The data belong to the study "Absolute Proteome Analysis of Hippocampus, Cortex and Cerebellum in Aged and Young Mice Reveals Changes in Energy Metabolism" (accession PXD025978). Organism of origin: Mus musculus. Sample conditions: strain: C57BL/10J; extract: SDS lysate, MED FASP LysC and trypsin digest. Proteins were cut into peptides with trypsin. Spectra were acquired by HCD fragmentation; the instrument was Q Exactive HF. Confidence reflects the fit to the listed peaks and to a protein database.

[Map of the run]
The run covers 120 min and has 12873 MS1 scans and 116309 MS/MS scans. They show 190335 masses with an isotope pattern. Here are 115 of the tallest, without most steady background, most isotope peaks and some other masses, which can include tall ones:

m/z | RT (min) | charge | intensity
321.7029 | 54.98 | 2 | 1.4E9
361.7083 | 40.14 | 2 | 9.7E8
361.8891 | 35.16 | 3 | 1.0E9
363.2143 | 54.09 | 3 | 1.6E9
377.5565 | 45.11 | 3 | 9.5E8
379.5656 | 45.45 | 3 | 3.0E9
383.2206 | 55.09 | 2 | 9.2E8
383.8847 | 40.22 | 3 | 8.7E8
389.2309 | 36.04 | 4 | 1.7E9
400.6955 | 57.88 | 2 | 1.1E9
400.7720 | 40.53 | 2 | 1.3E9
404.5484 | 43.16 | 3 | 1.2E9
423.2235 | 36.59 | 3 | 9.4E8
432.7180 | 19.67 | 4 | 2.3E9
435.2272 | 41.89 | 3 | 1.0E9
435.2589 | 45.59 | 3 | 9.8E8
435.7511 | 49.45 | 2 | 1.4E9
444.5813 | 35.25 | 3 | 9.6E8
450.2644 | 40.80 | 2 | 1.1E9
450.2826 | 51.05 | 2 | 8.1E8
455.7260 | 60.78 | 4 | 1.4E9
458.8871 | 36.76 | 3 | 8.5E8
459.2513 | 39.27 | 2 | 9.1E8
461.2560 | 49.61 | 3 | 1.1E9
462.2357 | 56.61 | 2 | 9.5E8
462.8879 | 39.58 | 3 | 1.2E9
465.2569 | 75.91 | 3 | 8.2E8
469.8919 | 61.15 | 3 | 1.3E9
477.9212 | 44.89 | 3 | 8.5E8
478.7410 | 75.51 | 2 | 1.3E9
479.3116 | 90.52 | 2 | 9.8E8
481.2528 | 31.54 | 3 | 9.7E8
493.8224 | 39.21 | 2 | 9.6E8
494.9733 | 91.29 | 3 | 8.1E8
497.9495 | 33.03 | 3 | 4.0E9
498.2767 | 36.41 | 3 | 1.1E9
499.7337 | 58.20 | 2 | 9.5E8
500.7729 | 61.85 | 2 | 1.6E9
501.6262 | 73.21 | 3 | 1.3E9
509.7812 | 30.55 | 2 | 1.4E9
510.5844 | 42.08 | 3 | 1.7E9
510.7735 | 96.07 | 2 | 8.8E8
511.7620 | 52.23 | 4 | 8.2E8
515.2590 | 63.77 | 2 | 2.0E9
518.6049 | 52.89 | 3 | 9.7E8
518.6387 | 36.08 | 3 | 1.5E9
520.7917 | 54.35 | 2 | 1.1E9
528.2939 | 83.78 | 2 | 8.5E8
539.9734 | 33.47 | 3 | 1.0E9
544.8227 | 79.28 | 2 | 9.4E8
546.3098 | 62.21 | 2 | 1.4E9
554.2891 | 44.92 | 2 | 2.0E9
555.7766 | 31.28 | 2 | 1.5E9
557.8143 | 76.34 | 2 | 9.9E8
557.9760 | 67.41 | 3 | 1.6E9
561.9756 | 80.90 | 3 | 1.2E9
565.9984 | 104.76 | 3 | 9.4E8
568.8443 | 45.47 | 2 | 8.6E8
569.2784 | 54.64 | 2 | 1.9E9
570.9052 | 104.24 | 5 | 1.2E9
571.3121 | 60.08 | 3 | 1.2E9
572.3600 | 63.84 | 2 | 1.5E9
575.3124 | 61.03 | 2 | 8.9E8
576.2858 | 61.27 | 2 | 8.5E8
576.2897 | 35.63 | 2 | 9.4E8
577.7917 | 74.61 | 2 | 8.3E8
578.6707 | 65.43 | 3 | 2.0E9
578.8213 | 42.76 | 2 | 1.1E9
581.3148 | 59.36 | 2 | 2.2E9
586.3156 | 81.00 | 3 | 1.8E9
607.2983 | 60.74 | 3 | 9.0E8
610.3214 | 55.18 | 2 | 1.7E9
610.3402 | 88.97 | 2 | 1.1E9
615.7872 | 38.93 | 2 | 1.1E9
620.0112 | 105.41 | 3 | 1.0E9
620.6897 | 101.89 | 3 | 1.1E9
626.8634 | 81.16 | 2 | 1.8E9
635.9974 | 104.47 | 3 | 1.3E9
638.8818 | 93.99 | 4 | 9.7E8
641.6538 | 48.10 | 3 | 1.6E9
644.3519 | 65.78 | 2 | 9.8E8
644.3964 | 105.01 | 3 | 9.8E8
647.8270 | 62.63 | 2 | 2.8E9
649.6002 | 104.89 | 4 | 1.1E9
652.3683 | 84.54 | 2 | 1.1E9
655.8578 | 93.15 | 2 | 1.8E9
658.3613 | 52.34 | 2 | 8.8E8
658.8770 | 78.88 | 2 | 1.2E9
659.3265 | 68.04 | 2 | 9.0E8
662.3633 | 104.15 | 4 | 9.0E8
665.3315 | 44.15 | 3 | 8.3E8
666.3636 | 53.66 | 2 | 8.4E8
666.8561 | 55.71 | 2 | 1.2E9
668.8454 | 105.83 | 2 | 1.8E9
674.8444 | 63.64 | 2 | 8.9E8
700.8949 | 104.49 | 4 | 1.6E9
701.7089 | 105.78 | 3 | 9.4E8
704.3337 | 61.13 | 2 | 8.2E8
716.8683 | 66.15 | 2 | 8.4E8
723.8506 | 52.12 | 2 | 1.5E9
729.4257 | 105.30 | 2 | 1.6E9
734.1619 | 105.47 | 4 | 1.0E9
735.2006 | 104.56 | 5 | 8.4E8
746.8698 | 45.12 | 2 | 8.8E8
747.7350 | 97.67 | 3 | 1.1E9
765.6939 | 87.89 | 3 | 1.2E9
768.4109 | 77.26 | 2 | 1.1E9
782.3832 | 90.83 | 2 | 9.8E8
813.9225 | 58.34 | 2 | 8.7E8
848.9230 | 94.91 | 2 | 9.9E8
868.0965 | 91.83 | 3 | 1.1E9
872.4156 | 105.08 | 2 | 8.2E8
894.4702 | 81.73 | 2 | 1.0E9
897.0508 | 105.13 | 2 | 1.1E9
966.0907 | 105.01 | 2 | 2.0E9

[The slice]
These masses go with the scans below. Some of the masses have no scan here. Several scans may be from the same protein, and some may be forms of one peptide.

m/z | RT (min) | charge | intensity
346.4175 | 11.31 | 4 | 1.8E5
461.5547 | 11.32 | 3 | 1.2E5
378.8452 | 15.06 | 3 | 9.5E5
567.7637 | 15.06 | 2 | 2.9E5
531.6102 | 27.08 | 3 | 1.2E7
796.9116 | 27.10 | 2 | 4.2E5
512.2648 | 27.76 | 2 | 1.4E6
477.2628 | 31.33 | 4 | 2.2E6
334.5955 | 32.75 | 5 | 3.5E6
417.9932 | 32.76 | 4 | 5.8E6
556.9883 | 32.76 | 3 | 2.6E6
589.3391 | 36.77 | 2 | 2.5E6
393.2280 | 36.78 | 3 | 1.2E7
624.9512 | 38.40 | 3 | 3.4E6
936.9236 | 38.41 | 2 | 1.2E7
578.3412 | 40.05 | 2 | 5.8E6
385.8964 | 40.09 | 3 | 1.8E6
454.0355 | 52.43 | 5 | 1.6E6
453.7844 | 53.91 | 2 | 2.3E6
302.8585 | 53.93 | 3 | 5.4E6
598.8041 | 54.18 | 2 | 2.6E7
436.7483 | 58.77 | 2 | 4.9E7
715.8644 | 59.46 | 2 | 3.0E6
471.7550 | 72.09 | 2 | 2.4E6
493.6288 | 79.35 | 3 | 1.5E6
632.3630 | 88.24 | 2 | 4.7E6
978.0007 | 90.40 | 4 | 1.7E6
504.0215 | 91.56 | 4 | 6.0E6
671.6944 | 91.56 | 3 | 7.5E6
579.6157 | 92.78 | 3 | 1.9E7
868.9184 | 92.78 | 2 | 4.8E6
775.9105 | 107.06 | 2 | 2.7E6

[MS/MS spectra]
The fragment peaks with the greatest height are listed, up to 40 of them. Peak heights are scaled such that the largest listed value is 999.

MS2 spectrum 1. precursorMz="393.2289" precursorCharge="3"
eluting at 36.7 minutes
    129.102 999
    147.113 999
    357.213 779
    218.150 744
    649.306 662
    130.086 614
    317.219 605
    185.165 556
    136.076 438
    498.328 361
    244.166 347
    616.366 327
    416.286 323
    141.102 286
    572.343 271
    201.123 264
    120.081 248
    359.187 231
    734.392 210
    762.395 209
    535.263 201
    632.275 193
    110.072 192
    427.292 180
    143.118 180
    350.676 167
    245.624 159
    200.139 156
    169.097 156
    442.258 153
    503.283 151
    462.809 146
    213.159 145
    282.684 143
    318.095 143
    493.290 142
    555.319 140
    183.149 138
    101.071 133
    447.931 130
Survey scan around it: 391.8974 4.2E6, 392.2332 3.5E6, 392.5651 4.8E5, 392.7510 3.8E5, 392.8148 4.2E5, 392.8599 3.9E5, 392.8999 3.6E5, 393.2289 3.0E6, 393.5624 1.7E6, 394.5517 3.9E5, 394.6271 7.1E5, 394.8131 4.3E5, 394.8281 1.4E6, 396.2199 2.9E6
Matched peaks:
- a1, 101.071
- y1-H2O, 129.102
- y1-NH3, 130.086
- imm Y, 136.076
- y1, 147.113
- int. LV-CO, 185.165
- y2-H2O, 200.139
- y2-NH3, 201.123
- int. LV, 213.159
- y2, 218.150
- y3, 317.219
- y4, 416.286
- b4, 535.263
- b5-NH3, 632.275
- b5, 649.306
- a6, 734.392
- b6, 762.395
First choice: QRSYNLVVAK
Reliability: very high
Also possible: -
Source protein: Band 4.1-like protein 2 (Epb41l2, O70318)

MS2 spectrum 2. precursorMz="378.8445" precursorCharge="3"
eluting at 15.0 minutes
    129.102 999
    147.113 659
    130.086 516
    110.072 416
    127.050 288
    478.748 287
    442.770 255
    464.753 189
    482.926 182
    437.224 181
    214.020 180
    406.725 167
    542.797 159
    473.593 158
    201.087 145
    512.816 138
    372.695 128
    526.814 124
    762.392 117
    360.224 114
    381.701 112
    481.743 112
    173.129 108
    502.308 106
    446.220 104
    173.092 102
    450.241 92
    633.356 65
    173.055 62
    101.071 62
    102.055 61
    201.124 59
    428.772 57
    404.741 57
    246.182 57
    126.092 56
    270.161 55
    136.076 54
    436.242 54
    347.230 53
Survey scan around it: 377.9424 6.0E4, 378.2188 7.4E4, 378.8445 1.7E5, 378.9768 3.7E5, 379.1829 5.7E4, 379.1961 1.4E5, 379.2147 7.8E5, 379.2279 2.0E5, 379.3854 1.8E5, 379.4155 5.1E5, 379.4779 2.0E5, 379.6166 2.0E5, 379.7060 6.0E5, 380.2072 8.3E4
Matched peaks:
- imm Q, 101.071
- imm E, 102.055
- y1-H2O, 129.102
- y1-NH3, 130.086
- y1, 147.113
- b2, 173.055
- y6-H2O++, 372.695
- y6++, 381.701
- y7-H2O++, 437.224
- y7++, 446.220
- y8++, 481.743
- y4, 502.308
- y5, 633.356
- y6, 762.392
First choice: GDAEEMAQRK
Reliability: very high
Also possible: -
Source protein: Band 4.1-like protein 2 (Epb41l2, O70318)

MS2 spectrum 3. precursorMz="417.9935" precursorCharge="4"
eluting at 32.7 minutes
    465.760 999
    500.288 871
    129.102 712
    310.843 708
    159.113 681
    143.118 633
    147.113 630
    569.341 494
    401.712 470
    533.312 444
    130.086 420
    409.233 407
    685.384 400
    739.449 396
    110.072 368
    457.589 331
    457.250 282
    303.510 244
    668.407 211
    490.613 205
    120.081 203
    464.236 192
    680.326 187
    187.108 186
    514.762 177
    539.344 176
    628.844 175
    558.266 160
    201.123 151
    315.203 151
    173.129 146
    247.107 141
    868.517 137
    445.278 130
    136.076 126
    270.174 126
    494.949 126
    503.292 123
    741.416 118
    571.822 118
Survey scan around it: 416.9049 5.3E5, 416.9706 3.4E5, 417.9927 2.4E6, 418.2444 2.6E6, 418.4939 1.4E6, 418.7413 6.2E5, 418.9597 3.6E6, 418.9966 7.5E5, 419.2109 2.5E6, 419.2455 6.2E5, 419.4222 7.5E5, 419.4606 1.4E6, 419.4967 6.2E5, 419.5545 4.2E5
Matched peaks:
- imm H, 110.072
- imm F, 120.081
- y1-H2O, 129.102
- y1-NH3, 130.086
- y1, 147.113
- a2, 173.129
- b2, 201.123
- y3, 315.203
- y8++, 503.292
- y9++, 571.822
- y10++, 628.844
- y11++, 685.384
- y7, 868.517
First choice: LSVLNHHFIRHPAK
Reliability: very high
Also possible: -
Source protein: GPI inositol-deacylase (Pgap1, Q3UUQ7)

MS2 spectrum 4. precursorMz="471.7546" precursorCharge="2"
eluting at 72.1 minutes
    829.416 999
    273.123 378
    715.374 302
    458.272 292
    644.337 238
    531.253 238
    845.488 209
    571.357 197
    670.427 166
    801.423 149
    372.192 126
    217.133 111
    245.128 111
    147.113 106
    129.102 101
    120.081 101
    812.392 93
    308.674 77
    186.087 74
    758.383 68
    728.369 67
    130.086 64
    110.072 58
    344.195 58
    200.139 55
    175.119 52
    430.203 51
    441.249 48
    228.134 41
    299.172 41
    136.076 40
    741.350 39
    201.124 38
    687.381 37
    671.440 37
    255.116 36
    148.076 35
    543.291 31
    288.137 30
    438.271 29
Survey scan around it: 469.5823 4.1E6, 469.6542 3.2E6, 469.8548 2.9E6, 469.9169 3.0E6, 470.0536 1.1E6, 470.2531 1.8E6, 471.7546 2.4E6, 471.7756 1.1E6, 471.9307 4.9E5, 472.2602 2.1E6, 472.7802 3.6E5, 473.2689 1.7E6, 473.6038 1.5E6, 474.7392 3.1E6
Matched peaks: none made
First choice: no reliable match

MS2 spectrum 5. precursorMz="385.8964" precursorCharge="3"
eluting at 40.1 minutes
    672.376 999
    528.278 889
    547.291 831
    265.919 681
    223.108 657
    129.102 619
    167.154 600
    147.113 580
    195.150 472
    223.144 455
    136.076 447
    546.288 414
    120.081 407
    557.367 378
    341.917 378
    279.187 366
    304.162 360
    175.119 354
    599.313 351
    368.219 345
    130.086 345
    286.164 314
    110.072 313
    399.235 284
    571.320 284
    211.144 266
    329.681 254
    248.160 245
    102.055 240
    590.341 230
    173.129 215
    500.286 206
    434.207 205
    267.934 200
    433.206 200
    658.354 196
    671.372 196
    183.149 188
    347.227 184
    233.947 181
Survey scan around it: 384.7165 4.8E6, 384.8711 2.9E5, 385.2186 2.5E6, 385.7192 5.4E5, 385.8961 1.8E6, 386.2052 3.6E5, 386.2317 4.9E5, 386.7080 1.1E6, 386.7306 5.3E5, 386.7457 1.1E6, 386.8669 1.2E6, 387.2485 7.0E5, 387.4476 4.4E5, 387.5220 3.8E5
Matched peaks:
- imm E, 102.055
- y1-H2O, 129.102
- y1-NH3, 130.086
- y1, 147.113
- y2, 248.160
- y5++, 279.187
- y3, 347.227
- b3, 399.235
- y9++, 500.286
- b4, 528.278
- y5, 557.367
- a5, 571.320
- b5, 599.313
First choice: RLEEAPLVTK
Reliability: very high
Also possible: -
Source protein: Tether containing UBX domain for GLUT4 (Aspscr1, Q8VBT9)

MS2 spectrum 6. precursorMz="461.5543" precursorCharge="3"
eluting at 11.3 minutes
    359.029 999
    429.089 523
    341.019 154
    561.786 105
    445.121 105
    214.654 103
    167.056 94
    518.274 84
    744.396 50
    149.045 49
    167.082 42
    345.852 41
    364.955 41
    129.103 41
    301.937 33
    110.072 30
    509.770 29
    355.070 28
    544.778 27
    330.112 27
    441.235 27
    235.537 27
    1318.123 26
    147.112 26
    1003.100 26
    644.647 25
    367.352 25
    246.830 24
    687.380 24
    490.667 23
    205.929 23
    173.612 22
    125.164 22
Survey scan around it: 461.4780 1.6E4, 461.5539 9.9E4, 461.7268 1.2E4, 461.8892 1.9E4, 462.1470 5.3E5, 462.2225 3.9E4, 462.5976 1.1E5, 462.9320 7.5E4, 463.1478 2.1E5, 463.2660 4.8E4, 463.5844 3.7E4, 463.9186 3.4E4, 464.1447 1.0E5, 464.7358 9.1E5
Matched peaks:
- imm H, 110.072
- y1-H2O, 129.103
- y1, 147.112
- b3-H2O, 330.112
- y10+++, 345.852
- y8++, 441.235
- y10++, 518.274
- y11++, 561.786
- y6, 687.380
- y7, 744.396
First choice: EMSPGHGPGETRK
Reliability: high
Also possible: -
Source protein: Band 4.1-like protein 2 (Epb41l2, O70318)

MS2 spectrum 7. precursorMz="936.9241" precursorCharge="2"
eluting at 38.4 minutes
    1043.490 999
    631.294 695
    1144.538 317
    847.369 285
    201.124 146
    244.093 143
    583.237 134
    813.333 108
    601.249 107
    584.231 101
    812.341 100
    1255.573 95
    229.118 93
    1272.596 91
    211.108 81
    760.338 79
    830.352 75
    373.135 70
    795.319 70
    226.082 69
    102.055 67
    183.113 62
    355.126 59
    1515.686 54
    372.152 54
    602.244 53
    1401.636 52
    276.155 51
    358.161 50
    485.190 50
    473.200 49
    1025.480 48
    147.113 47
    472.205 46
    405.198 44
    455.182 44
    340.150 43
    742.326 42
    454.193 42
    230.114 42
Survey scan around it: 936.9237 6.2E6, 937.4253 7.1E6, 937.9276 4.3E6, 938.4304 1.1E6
Matched peaks:
- a1, 102.055
- y1, 147.113
- a2, 201.124
- b2-H2O, 211.108
- int. EN-H2O, 226.082
- b2, 229.118
- int. QT, 230.114
- int. EN, 244.093
- y2, 276.155
- b3-H2O, 340.150
- int. ENE-H2O, 355.126
- b3, 358.161
- int. NEQ, 372.152
- int. ENE, 373.135
- y3, 405.198
- b4-H2O, 454.193
- b4-NH3, 455.182
- b4, 472.205
- int. NEQT, 473.200
- int. EPEE, 485.190
- b5-H2O, 583.237
- b5, 601.249
- y5, 631.294
- y6-H2O, 742.326
- y6, 760.338
- b7-H2O, 812.341
- b7-NH3, 813.333
- b7, 830.352
- y7, 847.369
- y9-H2O, 1025.480
- y9, 1043.490
- y10, 1144.538
- y11-NH3, 1255.573
- y11, 1272.596
- y12, 1401.636
- y13, 1515.686
First choice: EVENEQTPVSEPEEEK
Reliability: very high
Also possible: -
Source protein: Band 4.1-like protein 2 (Epb41l2, O70318)

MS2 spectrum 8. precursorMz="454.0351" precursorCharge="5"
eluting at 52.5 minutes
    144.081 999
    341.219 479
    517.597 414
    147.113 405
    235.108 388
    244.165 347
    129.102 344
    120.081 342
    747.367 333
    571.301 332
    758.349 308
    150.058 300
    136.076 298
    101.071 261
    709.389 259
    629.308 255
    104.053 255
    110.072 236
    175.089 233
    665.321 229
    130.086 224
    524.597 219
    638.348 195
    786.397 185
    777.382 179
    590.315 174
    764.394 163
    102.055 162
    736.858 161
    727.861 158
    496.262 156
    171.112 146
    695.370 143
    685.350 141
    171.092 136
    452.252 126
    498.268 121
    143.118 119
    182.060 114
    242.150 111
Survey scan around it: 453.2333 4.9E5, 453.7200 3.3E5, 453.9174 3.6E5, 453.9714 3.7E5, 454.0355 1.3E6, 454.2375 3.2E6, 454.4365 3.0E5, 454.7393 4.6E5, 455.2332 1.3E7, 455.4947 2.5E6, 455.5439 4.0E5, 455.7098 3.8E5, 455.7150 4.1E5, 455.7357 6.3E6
Matched peaks:
- imm Q, 101.071
- imm E, 102.055
- imm H, 110.072
- imm F, 120.081
- y1-H2O, 129.102
- y1-NH3, 130.086
- imm Y, 136.076
- y1, 147.113
- y3++, 171.112
- a2, 175.089
- y2, 244.165
- y3, 341.219
- y4-NH3, 452.252
- b13+++, 524.597
- y6, 695.370
- y7-H2O, 764.394
- b13-H2O++, 777.382
- b13++, 786.397
First choice: VCVEHHTFYRLVSPEQPPK
Reliability: low
Also possible: -
Source protein: Band 4.1-like protein 2 (Epb41l2, O70318), if the peptide is right

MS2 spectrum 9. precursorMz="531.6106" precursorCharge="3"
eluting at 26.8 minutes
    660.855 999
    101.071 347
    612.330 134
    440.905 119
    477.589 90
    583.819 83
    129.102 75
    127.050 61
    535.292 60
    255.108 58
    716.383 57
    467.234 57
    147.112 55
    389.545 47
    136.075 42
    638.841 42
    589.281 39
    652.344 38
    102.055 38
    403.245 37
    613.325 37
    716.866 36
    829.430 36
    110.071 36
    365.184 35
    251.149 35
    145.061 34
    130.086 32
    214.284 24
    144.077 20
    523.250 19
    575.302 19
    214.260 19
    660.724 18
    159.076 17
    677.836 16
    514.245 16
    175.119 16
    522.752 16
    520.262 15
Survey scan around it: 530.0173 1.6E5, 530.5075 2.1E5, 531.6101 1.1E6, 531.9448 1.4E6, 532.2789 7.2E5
Matched peaks:
- imm Q, 101.071
- imm E, 102.055
- b2-H2O, 127.050
- b2, 145.061
- y1, 175.119
- b3-H2O, 255.108
- y12+++, 440.905
- y9++, 535.292
- y10-NH3++, 575.302
- y10++, 583.819
- y11++, 612.330
- y12-NH3++, 652.344
- y12++, 660.855
First choice: GSQPGPPVERQSTPR
Reliability: high
Also possible: -
Source protein: Band 4.1-like protein 2 (Epb41l2, O70318)

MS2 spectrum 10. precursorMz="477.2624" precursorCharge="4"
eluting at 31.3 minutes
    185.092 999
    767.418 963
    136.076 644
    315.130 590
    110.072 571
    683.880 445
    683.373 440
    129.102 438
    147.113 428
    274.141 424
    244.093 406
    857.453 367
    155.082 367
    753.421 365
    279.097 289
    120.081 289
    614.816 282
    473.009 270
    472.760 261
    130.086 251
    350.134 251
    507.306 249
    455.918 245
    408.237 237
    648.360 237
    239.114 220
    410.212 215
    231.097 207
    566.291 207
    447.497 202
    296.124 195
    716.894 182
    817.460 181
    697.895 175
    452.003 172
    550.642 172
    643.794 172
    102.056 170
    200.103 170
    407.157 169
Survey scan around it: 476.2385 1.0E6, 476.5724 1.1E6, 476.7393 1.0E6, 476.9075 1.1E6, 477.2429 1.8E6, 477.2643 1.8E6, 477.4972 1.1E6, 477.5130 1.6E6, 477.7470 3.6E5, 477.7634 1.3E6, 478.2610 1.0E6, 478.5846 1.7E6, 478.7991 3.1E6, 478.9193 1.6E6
Matched peaks:
- y1, 102.056
- imm H, 110.072
- y2-H2O, 185.092
- b2, 239.114
- y3, 274.141
- y17++++, 452.003
- b12+++, 455.918
- parent-H2O++++, 472.760
- parent-NH3++++, 473.009
- b12++, 683.373
- b12++ 13C, 683.880
- b14++, 767.418
First choice: THTRVSVQRTQAPAVATT[-18.0106]
Reliability: very low
Also possible: -
Source protein: Small ribosomal subunit protein uS5 (Rps2, P25444), if the peptide is right

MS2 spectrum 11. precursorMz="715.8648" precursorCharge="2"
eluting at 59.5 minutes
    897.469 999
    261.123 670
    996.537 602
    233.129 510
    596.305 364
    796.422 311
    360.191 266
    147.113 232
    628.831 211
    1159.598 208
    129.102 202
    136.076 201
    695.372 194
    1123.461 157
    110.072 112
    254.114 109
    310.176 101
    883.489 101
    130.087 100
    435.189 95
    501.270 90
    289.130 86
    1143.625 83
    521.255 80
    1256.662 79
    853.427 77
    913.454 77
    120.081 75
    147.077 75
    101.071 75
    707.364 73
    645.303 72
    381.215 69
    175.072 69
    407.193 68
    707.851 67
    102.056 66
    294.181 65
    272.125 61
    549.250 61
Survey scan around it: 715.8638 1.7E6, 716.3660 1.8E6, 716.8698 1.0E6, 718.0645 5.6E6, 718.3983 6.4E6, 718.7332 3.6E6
Matched peaks:
- imm F, 120.081
- y1-H2O, 129.102
- y1-NH3, 130.087
- imm Y, 136.076
- a2, 147.077
- y1, 147.113
- b2, 175.072
- int. PY-CO, 233.129
- b3-H2O, 254.114
- int. PY, 261.123
- b3, 272.125
- y2, 294.181
- int. PYV, 360.191
- y3, 381.215
- a4, 407.193
- b4, 435.189
- y6, 596.305
- y12++, 628.831
- y7, 695.372
- y8, 796.422
- y9, 897.469
- y10, 996.537
- y11, 1159.598
- y12, 1256.662
First choice: SSPYVTTVGGTSFK
Reliability: very high
Also possible: -
Source protein: Tripeptidyl-peptidase 1 (Tpp1, O89023)

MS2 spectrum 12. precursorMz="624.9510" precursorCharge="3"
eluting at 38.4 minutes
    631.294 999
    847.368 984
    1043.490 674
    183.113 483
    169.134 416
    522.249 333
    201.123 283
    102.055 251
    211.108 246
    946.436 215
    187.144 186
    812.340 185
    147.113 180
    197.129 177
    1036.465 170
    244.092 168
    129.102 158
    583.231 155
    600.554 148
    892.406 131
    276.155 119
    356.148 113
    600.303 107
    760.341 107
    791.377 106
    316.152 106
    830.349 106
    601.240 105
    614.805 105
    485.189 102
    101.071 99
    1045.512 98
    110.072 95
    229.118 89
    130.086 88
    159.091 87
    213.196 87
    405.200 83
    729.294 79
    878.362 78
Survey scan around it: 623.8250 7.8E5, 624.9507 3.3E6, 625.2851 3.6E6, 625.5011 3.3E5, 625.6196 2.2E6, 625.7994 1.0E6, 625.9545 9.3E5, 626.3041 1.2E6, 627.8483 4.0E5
Same neutral mass as scan 7, at another charge and at about the same time. The peaks in common include that scan's b7, y1, y2, y3, y5, y6, y7 and y9.
Matched peaks:
- imm Q, 101.071
- a1, 102.055
- y1-H2O, 129.102
- y1-NH3, 130.086
- y1, 147.113
- int. PV-CO, 169.134
- int. PV, 197.129
- a2, 201.123
- b2-H2O, 211.108
- b2, 229.118
- int. EN, 244.092
- y2, 276.155
- y5++, 316.152
- int. EPE, 356.148
- y3, 405.200
- int. EPEE, 485.189
- y9++, 522.249
- b5-H2O, 583.231
- b5, 601.240
- y5, 631.294
- b6, 729.294
- y6, 760.341
- b7-H2O, 812.340
- b7, 830.349
- y7, 847.368
- y8, 946.436
- y9, 1043.490
First choice: EVENEQTPVSEPEEEK
Reliability: very high
Also possible: -
Source protein: Band 4.1-like protein 2 (Epb41l2, O70318)

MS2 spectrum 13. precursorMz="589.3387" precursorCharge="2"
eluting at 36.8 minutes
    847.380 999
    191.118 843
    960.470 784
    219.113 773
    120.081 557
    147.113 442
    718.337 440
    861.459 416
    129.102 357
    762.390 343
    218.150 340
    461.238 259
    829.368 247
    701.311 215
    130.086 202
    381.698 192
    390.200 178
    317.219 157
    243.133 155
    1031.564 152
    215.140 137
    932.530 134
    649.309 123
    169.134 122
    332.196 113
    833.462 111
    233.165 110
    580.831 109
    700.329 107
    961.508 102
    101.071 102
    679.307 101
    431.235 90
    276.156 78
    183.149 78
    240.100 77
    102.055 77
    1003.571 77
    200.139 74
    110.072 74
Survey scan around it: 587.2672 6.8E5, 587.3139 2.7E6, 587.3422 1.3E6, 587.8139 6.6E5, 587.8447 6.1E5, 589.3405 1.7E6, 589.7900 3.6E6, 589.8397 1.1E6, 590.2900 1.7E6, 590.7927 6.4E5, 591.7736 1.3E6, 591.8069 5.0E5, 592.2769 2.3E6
The same neutral mass as scan 1, in a different charge state and at about the same time. Recurring here: that scan's b5, b6, y1, y2 and y3.
Matched peaks:
- a1, 101.071
- y1-H2O, 129.102
- y1-NH3, 130.086
- y1, 147.113
- y2-H2O, 200.139
- y2, 218.150
- y3, 317.219
- b6++, 381.698
- b7++, 431.235
- parent-NH3++, 580.831
- b5, 649.309
- b6, 762.390
- a7, 833.462
- b7, 861.459
- a9, 1003.571
- b9, 1031.564
First choice: QRSYNLVVAK
Reliability: very high
Also possible: -
Source protein: Band 4.1-like protein 2 (Epb41l2, O70318)

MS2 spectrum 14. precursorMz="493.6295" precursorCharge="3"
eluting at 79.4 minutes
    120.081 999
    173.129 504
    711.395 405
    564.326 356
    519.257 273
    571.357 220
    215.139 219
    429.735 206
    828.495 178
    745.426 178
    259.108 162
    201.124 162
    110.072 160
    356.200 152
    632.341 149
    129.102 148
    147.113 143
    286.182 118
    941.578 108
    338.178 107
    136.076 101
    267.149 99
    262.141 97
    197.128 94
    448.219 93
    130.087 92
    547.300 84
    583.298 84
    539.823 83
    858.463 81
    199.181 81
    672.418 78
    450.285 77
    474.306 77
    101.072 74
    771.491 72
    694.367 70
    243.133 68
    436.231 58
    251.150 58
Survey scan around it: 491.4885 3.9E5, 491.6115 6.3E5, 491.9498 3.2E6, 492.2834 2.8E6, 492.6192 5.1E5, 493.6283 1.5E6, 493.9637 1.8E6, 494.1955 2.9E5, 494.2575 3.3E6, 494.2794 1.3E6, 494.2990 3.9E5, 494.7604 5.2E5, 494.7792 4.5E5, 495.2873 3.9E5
Matched peaks:
- imm H, 110.072
- a2, 173.129
- b2, 201.124
- y5++, 286.182
- y4, 474.306
- y10++, 539.823
- y5, 571.357
- y8, 828.495
- y9, 941.578
First choice: TVSLHLGVTPSVLR
Reliability: high
Also possible: -
Source protein: Tripeptidyl-peptidase 1 (Tpp1, O89023)

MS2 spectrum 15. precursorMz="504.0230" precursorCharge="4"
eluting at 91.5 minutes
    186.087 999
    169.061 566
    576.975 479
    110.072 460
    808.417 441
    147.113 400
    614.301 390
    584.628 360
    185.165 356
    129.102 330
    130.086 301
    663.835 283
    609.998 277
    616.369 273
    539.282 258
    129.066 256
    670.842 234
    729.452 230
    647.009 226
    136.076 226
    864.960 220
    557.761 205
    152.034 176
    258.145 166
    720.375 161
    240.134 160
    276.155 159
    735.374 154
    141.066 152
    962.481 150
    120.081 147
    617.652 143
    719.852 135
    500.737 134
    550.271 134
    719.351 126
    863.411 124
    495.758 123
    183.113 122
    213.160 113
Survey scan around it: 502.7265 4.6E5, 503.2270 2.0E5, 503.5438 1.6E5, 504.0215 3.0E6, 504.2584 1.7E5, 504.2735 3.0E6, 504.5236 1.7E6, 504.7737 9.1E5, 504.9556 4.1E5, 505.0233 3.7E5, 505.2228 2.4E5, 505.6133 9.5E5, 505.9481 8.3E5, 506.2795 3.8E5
Matched peaks:
- imm H, 110.072
- imm F, 120.081
- y1-H2O, 129.102
- y1-NH3, 130.086
- y1, 147.113
- b2-NH3, 169.061
- int. VL-CO, 185.165
- b2, 186.087
- int. VL, 213.160
- y2-H2O, 258.145
- y2, 276.155
- y13+++, 539.282
- y14+++, 576.975
- y15+++, 609.998
- y5, 616.369
- y6, 729.452
- y13++, 808.417
- y14++, 864.960
First choice: GQVLFDRVCEHLNLLEK
Reliability: high
Also possible: -
Source protein: Band 4.1-like protein 2 (Epb41l2, O70318)

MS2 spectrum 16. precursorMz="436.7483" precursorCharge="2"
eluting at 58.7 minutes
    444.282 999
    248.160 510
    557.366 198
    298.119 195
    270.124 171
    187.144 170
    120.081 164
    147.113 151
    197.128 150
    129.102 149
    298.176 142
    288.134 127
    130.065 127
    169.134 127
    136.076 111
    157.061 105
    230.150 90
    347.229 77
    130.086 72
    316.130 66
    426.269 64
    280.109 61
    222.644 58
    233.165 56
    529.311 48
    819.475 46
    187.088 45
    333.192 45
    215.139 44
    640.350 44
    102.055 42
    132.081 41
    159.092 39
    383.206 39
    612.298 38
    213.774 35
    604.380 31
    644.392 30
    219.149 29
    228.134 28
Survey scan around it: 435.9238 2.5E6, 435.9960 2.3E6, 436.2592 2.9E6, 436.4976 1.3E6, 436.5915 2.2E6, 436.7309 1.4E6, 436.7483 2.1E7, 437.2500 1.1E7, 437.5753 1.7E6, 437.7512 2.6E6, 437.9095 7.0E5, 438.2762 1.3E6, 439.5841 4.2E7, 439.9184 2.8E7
Matched peaks:
- a1, 102.055
- y1-H2O, 129.102
- y1-NH3, 130.086
- y1, 147.113
- imm W, 159.092
- int. PV-CO, 169.134
- int. PV, 197.128
- y4++, 222.644
- y2-H2O, 230.150
- y2, 248.160
- a2, 288.134
- b2-H2O, 298.119
- int. PVT, 298.176
- b2, 316.130
- y3, 347.229
- y4-H2O, 426.269
- y4, 444.282
- y5, 557.366
First choice: EWIPVTK
Reliability: high
Also possible: -
Source protein: Small ribosomal subunit protein uS5 (Rps2, P25444)

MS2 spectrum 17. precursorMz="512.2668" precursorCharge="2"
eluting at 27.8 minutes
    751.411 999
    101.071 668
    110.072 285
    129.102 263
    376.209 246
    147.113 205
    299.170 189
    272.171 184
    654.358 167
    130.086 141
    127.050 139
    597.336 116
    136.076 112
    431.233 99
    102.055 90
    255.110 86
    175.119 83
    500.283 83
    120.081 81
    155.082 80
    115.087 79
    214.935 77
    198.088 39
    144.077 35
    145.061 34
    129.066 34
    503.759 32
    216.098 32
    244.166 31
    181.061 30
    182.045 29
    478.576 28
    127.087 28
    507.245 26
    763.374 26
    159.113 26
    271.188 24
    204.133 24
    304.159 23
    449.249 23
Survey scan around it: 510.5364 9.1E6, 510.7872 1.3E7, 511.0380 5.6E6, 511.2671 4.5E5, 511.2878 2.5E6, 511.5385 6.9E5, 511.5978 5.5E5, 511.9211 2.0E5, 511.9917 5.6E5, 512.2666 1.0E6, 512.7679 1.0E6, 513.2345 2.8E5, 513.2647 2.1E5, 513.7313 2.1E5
Against scan 9, this peptide measures about 569.29 Da lighter. Shared peaks include that scan's b2 and y1. Moved by the same mass, divided by the ion's charge: that scan's y10++ to 299.170 (y5++ here), y12++ to 376.209 (y7++ here).
Matched peaks:
- imm Q, 101.071
- imm E, 102.055
- b2-H2O, 127.050
- int. PG-CO, 127.087
- b2, 145.061
- int. PG, 155.082
- y1, 175.119
- int. SQ-H2O, 198.088
- int. SQ, 216.098
- b3-H2O, 255.110
- y5++, 299.170
- y2, 304.159
- y7++, 376.209
- y8-H2O++, 431.233
- y4, 500.283
- y5, 597.336
- y6, 654.358
- y7, 751.411
First choice: GSQPGPPVER
Reliability: very high
Also possible: -
Source protein: Band 4.1-like protein 2 (Epb41l2, O70318)

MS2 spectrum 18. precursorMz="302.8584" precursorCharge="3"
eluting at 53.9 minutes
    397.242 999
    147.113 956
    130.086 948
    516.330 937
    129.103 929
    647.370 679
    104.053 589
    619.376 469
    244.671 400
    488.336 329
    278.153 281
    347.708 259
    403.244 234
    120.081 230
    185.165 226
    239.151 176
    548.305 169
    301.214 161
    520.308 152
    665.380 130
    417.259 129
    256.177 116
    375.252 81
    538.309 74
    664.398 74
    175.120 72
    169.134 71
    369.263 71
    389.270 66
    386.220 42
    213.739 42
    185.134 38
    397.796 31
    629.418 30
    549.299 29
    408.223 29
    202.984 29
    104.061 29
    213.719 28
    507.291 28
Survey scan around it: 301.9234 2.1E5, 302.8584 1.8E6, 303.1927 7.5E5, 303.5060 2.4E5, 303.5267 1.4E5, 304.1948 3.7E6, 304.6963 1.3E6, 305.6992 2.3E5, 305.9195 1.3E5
Matched peaks:
- imm M, 104.053
- imm F, 120.081
- y1-H2O, 129.103
- y1-NH3, 130.086
- y1, 147.113
- b3++, 185.134
- a2, 185.165
- int. VR, 256.177
- y2, 278.153
- y5++, 347.708
- b3, 369.263
- y6++, 397.242
- int. VRF, 403.244
- int. RFL, 417.259
- a4, 488.336
- b4, 516.330
- y4, 538.309
- int. RFLM, 548.305
- b5, 629.418
First choice: LVRFLMK
Reliability: very high
Also possible: -
Source protein: Small nuclear ribonucleoprotein Sm D1 (Snrpd1, P62315)

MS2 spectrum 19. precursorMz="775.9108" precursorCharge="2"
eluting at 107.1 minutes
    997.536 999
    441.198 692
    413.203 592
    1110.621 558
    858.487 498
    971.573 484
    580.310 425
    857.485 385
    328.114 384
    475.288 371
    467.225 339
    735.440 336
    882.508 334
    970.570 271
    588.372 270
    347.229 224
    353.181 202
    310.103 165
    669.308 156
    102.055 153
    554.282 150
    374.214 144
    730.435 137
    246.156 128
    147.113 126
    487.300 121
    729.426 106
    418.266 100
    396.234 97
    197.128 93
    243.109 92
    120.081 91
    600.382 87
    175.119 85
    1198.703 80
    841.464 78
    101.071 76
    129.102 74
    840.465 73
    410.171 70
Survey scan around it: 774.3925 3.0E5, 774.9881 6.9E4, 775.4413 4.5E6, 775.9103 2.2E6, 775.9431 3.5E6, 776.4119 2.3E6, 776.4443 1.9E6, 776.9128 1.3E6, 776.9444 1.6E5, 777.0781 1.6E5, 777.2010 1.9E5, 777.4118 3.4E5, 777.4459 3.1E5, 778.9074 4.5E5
Matched peaks:
- a1, 102.055
- imm F, 120.081
- y1-H2O, 129.102
- y1, 147.113
- b3-H2O, 310.103
- b3, 328.114
- y3, 347.229
- int. DFF, 410.171
- a4, 413.203
- y4, 418.266
- b4, 441.198
- y5, 475.288
- b5, 554.282
- y6, 588.372
- b6, 669.308
- y7, 735.440
- y8, 882.508
- y9, 997.536
- y10, 1110.621
First choice: ES[-18.0106]EIIDFFLGASLK
Reliability: very low
Also possible: E[-18.0106]SEIIDFFLGASLK (very low); ESE[-18.0106]IIDFFLGASLK (very low)
These differ only in where the modification sits.
Source protein: Small ribosomal subunit protein uS5 (Rps2, P25444)

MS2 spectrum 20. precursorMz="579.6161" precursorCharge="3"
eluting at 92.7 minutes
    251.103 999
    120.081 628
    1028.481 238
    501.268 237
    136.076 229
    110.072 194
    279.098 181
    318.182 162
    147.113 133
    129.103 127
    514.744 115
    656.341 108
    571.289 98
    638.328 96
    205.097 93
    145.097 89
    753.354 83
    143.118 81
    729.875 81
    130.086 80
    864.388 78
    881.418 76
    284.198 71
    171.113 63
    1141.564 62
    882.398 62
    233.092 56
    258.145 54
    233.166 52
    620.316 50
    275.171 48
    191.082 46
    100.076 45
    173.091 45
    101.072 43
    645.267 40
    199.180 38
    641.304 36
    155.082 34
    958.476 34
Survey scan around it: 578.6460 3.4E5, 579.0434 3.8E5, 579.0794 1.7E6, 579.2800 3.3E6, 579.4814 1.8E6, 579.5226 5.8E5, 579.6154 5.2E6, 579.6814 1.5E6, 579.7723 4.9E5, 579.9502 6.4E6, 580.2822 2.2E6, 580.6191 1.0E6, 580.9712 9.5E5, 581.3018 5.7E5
Matched peaks:
- imm Q, 101.072
- imm H, 110.072
- imm F, 120.081
- y1-H2O, 129.103
- y1-NH3, 130.086
- imm Y, 136.076
- int. GL-CO, 143.118
- y1, 147.113
- int. GL, 171.113
- int. FG, 205.097
- a2, 251.103
- y2-NH3, 258.145
- y2, 275.171
- b2, 279.098
- int. GLL, 284.198
- int. FGL, 318.182
- y4, 501.268
- y8++, 514.744
- y9++, 571.289
- y5-H2O, 620.316
- y5, 638.328
- y11++, 656.341
- y12++, 729.875
- y6, 753.354
- y7-NH3, 864.388
- y7, 881.418
- y8, 1028.481
- y9, 1141.564
First choice: DYFGLLFQDHPEQK
Reliability: very high
Also possible: -
Source protein: Band 4.1-like protein 2 (Epb41l2, O70318)

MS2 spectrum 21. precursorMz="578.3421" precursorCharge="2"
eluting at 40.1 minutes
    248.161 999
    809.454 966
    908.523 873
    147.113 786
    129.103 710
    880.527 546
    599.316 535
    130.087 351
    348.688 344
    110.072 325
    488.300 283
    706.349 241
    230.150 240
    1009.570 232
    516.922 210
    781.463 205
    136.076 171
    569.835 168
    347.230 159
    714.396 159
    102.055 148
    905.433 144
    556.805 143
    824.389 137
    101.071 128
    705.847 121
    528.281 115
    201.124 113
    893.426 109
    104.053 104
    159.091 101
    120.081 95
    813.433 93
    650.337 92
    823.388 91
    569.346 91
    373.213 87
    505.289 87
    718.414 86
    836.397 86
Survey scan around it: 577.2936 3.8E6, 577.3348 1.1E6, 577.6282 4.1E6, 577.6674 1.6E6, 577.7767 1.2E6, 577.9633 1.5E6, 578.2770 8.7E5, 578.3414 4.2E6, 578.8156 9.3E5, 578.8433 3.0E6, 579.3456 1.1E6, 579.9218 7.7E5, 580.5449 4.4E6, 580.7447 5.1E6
The same neutral mass as scan 5, in a different charge state and at about the same time. The peaks in common include scan 5's b4, b5, y1, y2 and y3.
Matched peaks:
- imm E, 102.055
- y1-H2O, 129.103
- y1-NH3, 130.087
- y1, 147.113
- int. VT, 201.124
- y2-H2O, 230.150
- y2, 248.161
- y3, 347.230
- b6++, 348.688
- b9++, 505.289
- b4, 528.281
- b5, 599.316
- a7, 781.463
- b7, 809.454
- a8, 880.527
- b8, 908.523
- b9, 1009.570
First choice: RLEEAPLVTK
Reliability: very high
Also possible: -
Source protein: Tether containing UBX domain for GLUT4 (Aspscr1, Q8VBT9)

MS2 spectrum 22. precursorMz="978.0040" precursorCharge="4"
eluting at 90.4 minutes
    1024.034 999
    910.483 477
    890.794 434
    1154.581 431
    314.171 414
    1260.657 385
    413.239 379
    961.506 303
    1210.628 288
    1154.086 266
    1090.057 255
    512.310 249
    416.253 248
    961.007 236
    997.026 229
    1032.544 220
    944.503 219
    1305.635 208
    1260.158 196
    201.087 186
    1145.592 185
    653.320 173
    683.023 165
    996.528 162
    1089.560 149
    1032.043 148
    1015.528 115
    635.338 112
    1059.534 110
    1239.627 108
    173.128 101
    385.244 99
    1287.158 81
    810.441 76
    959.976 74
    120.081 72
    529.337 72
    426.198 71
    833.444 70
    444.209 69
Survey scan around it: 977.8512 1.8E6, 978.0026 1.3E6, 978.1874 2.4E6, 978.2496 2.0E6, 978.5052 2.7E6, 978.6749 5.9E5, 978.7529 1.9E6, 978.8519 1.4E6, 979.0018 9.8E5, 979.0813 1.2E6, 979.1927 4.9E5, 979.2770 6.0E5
Matched peaks:
- a2, 173.128
- int. VVD, 314.171
- b5-H2O, 426.198
- b5, 444.209
- y19+++, 683.023
- b9, 810.441
- y26+++, 890.794
- y19-NH3++, 1015.528
- y19++, 1024.034
- y22++, 1145.592
- b13, 1239.627
- y25++, 1287.158
First choice: SLDGAPIGVVDQSPPGEGSVPGPGVISYTTIQDGRRDSK
Reliability: low
Also possible: -
Source protein: Band 4.1-like protein 2 (Epb41l2, O70318), if the peptide is right

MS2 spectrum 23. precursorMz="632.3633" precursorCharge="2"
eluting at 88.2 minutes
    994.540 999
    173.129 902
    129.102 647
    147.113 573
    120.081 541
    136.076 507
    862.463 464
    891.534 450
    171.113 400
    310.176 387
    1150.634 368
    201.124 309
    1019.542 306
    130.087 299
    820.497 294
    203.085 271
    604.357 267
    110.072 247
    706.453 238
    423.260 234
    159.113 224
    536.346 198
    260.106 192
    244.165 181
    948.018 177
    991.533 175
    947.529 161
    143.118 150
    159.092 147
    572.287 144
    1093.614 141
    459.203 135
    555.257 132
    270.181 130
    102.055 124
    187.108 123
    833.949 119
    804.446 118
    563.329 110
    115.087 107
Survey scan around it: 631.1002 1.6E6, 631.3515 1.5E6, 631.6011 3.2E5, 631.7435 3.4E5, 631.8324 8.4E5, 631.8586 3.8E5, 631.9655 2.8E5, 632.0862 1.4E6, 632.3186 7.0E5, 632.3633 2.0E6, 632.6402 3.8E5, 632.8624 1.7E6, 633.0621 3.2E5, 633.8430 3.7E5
Matched peaks:
- y1-H2O, 129.102
- y1-NH3, 130.087
- imm Y, 136.076
- a2, 143.118
- y1, 147.113
- b2, 171.113
- int. VC, 203.085
- int. GVC, 260.106
- b3, 270.181
- y2, 310.176
- y3, 423.260
- y4, 536.346
- y6, 706.453
- y7, 820.497
- y8, 891.534
- y9, 994.540
- y10, 1093.614
- y11, 1150.634
First choice: LGVCANGLLIYK
Reliability: very high
Also possible: -
Source protein: Band 4.1-like protein 2 (Epb41l2, O70318)

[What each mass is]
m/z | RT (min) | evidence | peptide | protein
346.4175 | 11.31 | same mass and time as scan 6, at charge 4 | EMSPGHGPGETRK | Epb41l2
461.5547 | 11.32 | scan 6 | EMSPGHGPGETRK | Epb41l2
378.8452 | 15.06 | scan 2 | GDAEEMAQRK | Epb41l2
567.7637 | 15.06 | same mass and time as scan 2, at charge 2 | GDAEEMAQRK | Epb41l2
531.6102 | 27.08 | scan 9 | GSQPGPPVERQSTPR | Epb41l2
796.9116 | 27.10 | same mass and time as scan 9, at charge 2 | GSQPGPPVERQSTPR | Epb41l2
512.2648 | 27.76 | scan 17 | GSQPGPPVER | Epb41l2
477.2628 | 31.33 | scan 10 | THTRVSVQRTQAPAVATT[-18.0106] (only a guess) | Rps2, if the peptide is right
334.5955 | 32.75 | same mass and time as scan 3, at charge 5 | LSVLNHHFIRHPAK | Pgap1
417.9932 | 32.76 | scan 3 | LSVLNHHFIRHPAK | Pgap1
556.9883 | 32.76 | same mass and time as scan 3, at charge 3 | LSVLNHHFIRHPAK | Pgap1
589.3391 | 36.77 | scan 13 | QRSYNLVVAK | Epb41l2
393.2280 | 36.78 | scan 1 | QRSYNLVVAK | Epb41l2
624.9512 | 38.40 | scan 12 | EVENEQTPVSEPEEEK | Epb41l2
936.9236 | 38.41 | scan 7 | EVENEQTPVSEPEEEK | Epb41l2
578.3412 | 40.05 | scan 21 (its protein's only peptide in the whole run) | RLEEAPLVTK | Aspscr1 (rests on one peptide)
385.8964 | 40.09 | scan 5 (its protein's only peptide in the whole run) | RLEEAPLVTK | Aspscr1 (rests on one peptide)
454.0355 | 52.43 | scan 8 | VCVEHHTFYRLVSPEQPPK (uncertain) | Epb41l2, if the peptide is right
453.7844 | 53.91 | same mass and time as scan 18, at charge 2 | LVRFLMK | Snrpd1
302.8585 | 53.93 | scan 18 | LVRFLMK | Snrpd1
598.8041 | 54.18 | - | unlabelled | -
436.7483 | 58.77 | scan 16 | EWIPVTK | Rps2
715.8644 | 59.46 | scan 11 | SSPYVTTVGGTSFK | Tpp1
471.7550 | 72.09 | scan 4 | unlabelled | -
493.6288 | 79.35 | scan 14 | TVSLHLGVTPSVLR | Tpp1
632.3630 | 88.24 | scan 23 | LGVCANGLLIYK | Epb41l2
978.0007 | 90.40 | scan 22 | SLDGAPIGVVDQSPPGEGSVPGPGVISYTTIQDGRRDSK (uncertain) | Epb41l2, if the peptide is right
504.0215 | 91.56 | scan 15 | GQVLFDRVCEHLNLLEK | Epb41l2
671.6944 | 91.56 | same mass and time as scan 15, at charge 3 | GQVLFDRVCEHLNLLEK | Epb41l2
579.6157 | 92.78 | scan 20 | DYFGLLFQDHPEQK | Epb41l2
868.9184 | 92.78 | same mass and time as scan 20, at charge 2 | DYFGLLFQDHPEQK | Epb41l2
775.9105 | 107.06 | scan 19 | ES[-18.0106]EIIDFFLGASLK (site uncertain) | Rps2

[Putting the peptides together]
- Scans 1, 2, 6, 7, 9, 12, 13, 15, 17, 20 and 23: 9 peptides of Band 4.1-like protein 2 (Epb41l2, O70318). These scans cover residues 29-59, 84-93, 126-135, 233-263, 414-425 and 696-708 of its 988 residues. Scans 8 and 22 may belong here too.
- Scans 11 and 14: 2 peptides of Tripeptidyl-peptidase 1 (Tpp1, O89023). These scans cover residues 192-205 and 380-393 of its 562 residues.
- Scans 16 and 19: 2 peptides of Small ribosomal subunit protein uS5 (Rps2, P25444). These scans cover residues 59-65 and 90-103 of its 293 residues. Scan 10 may belong here too.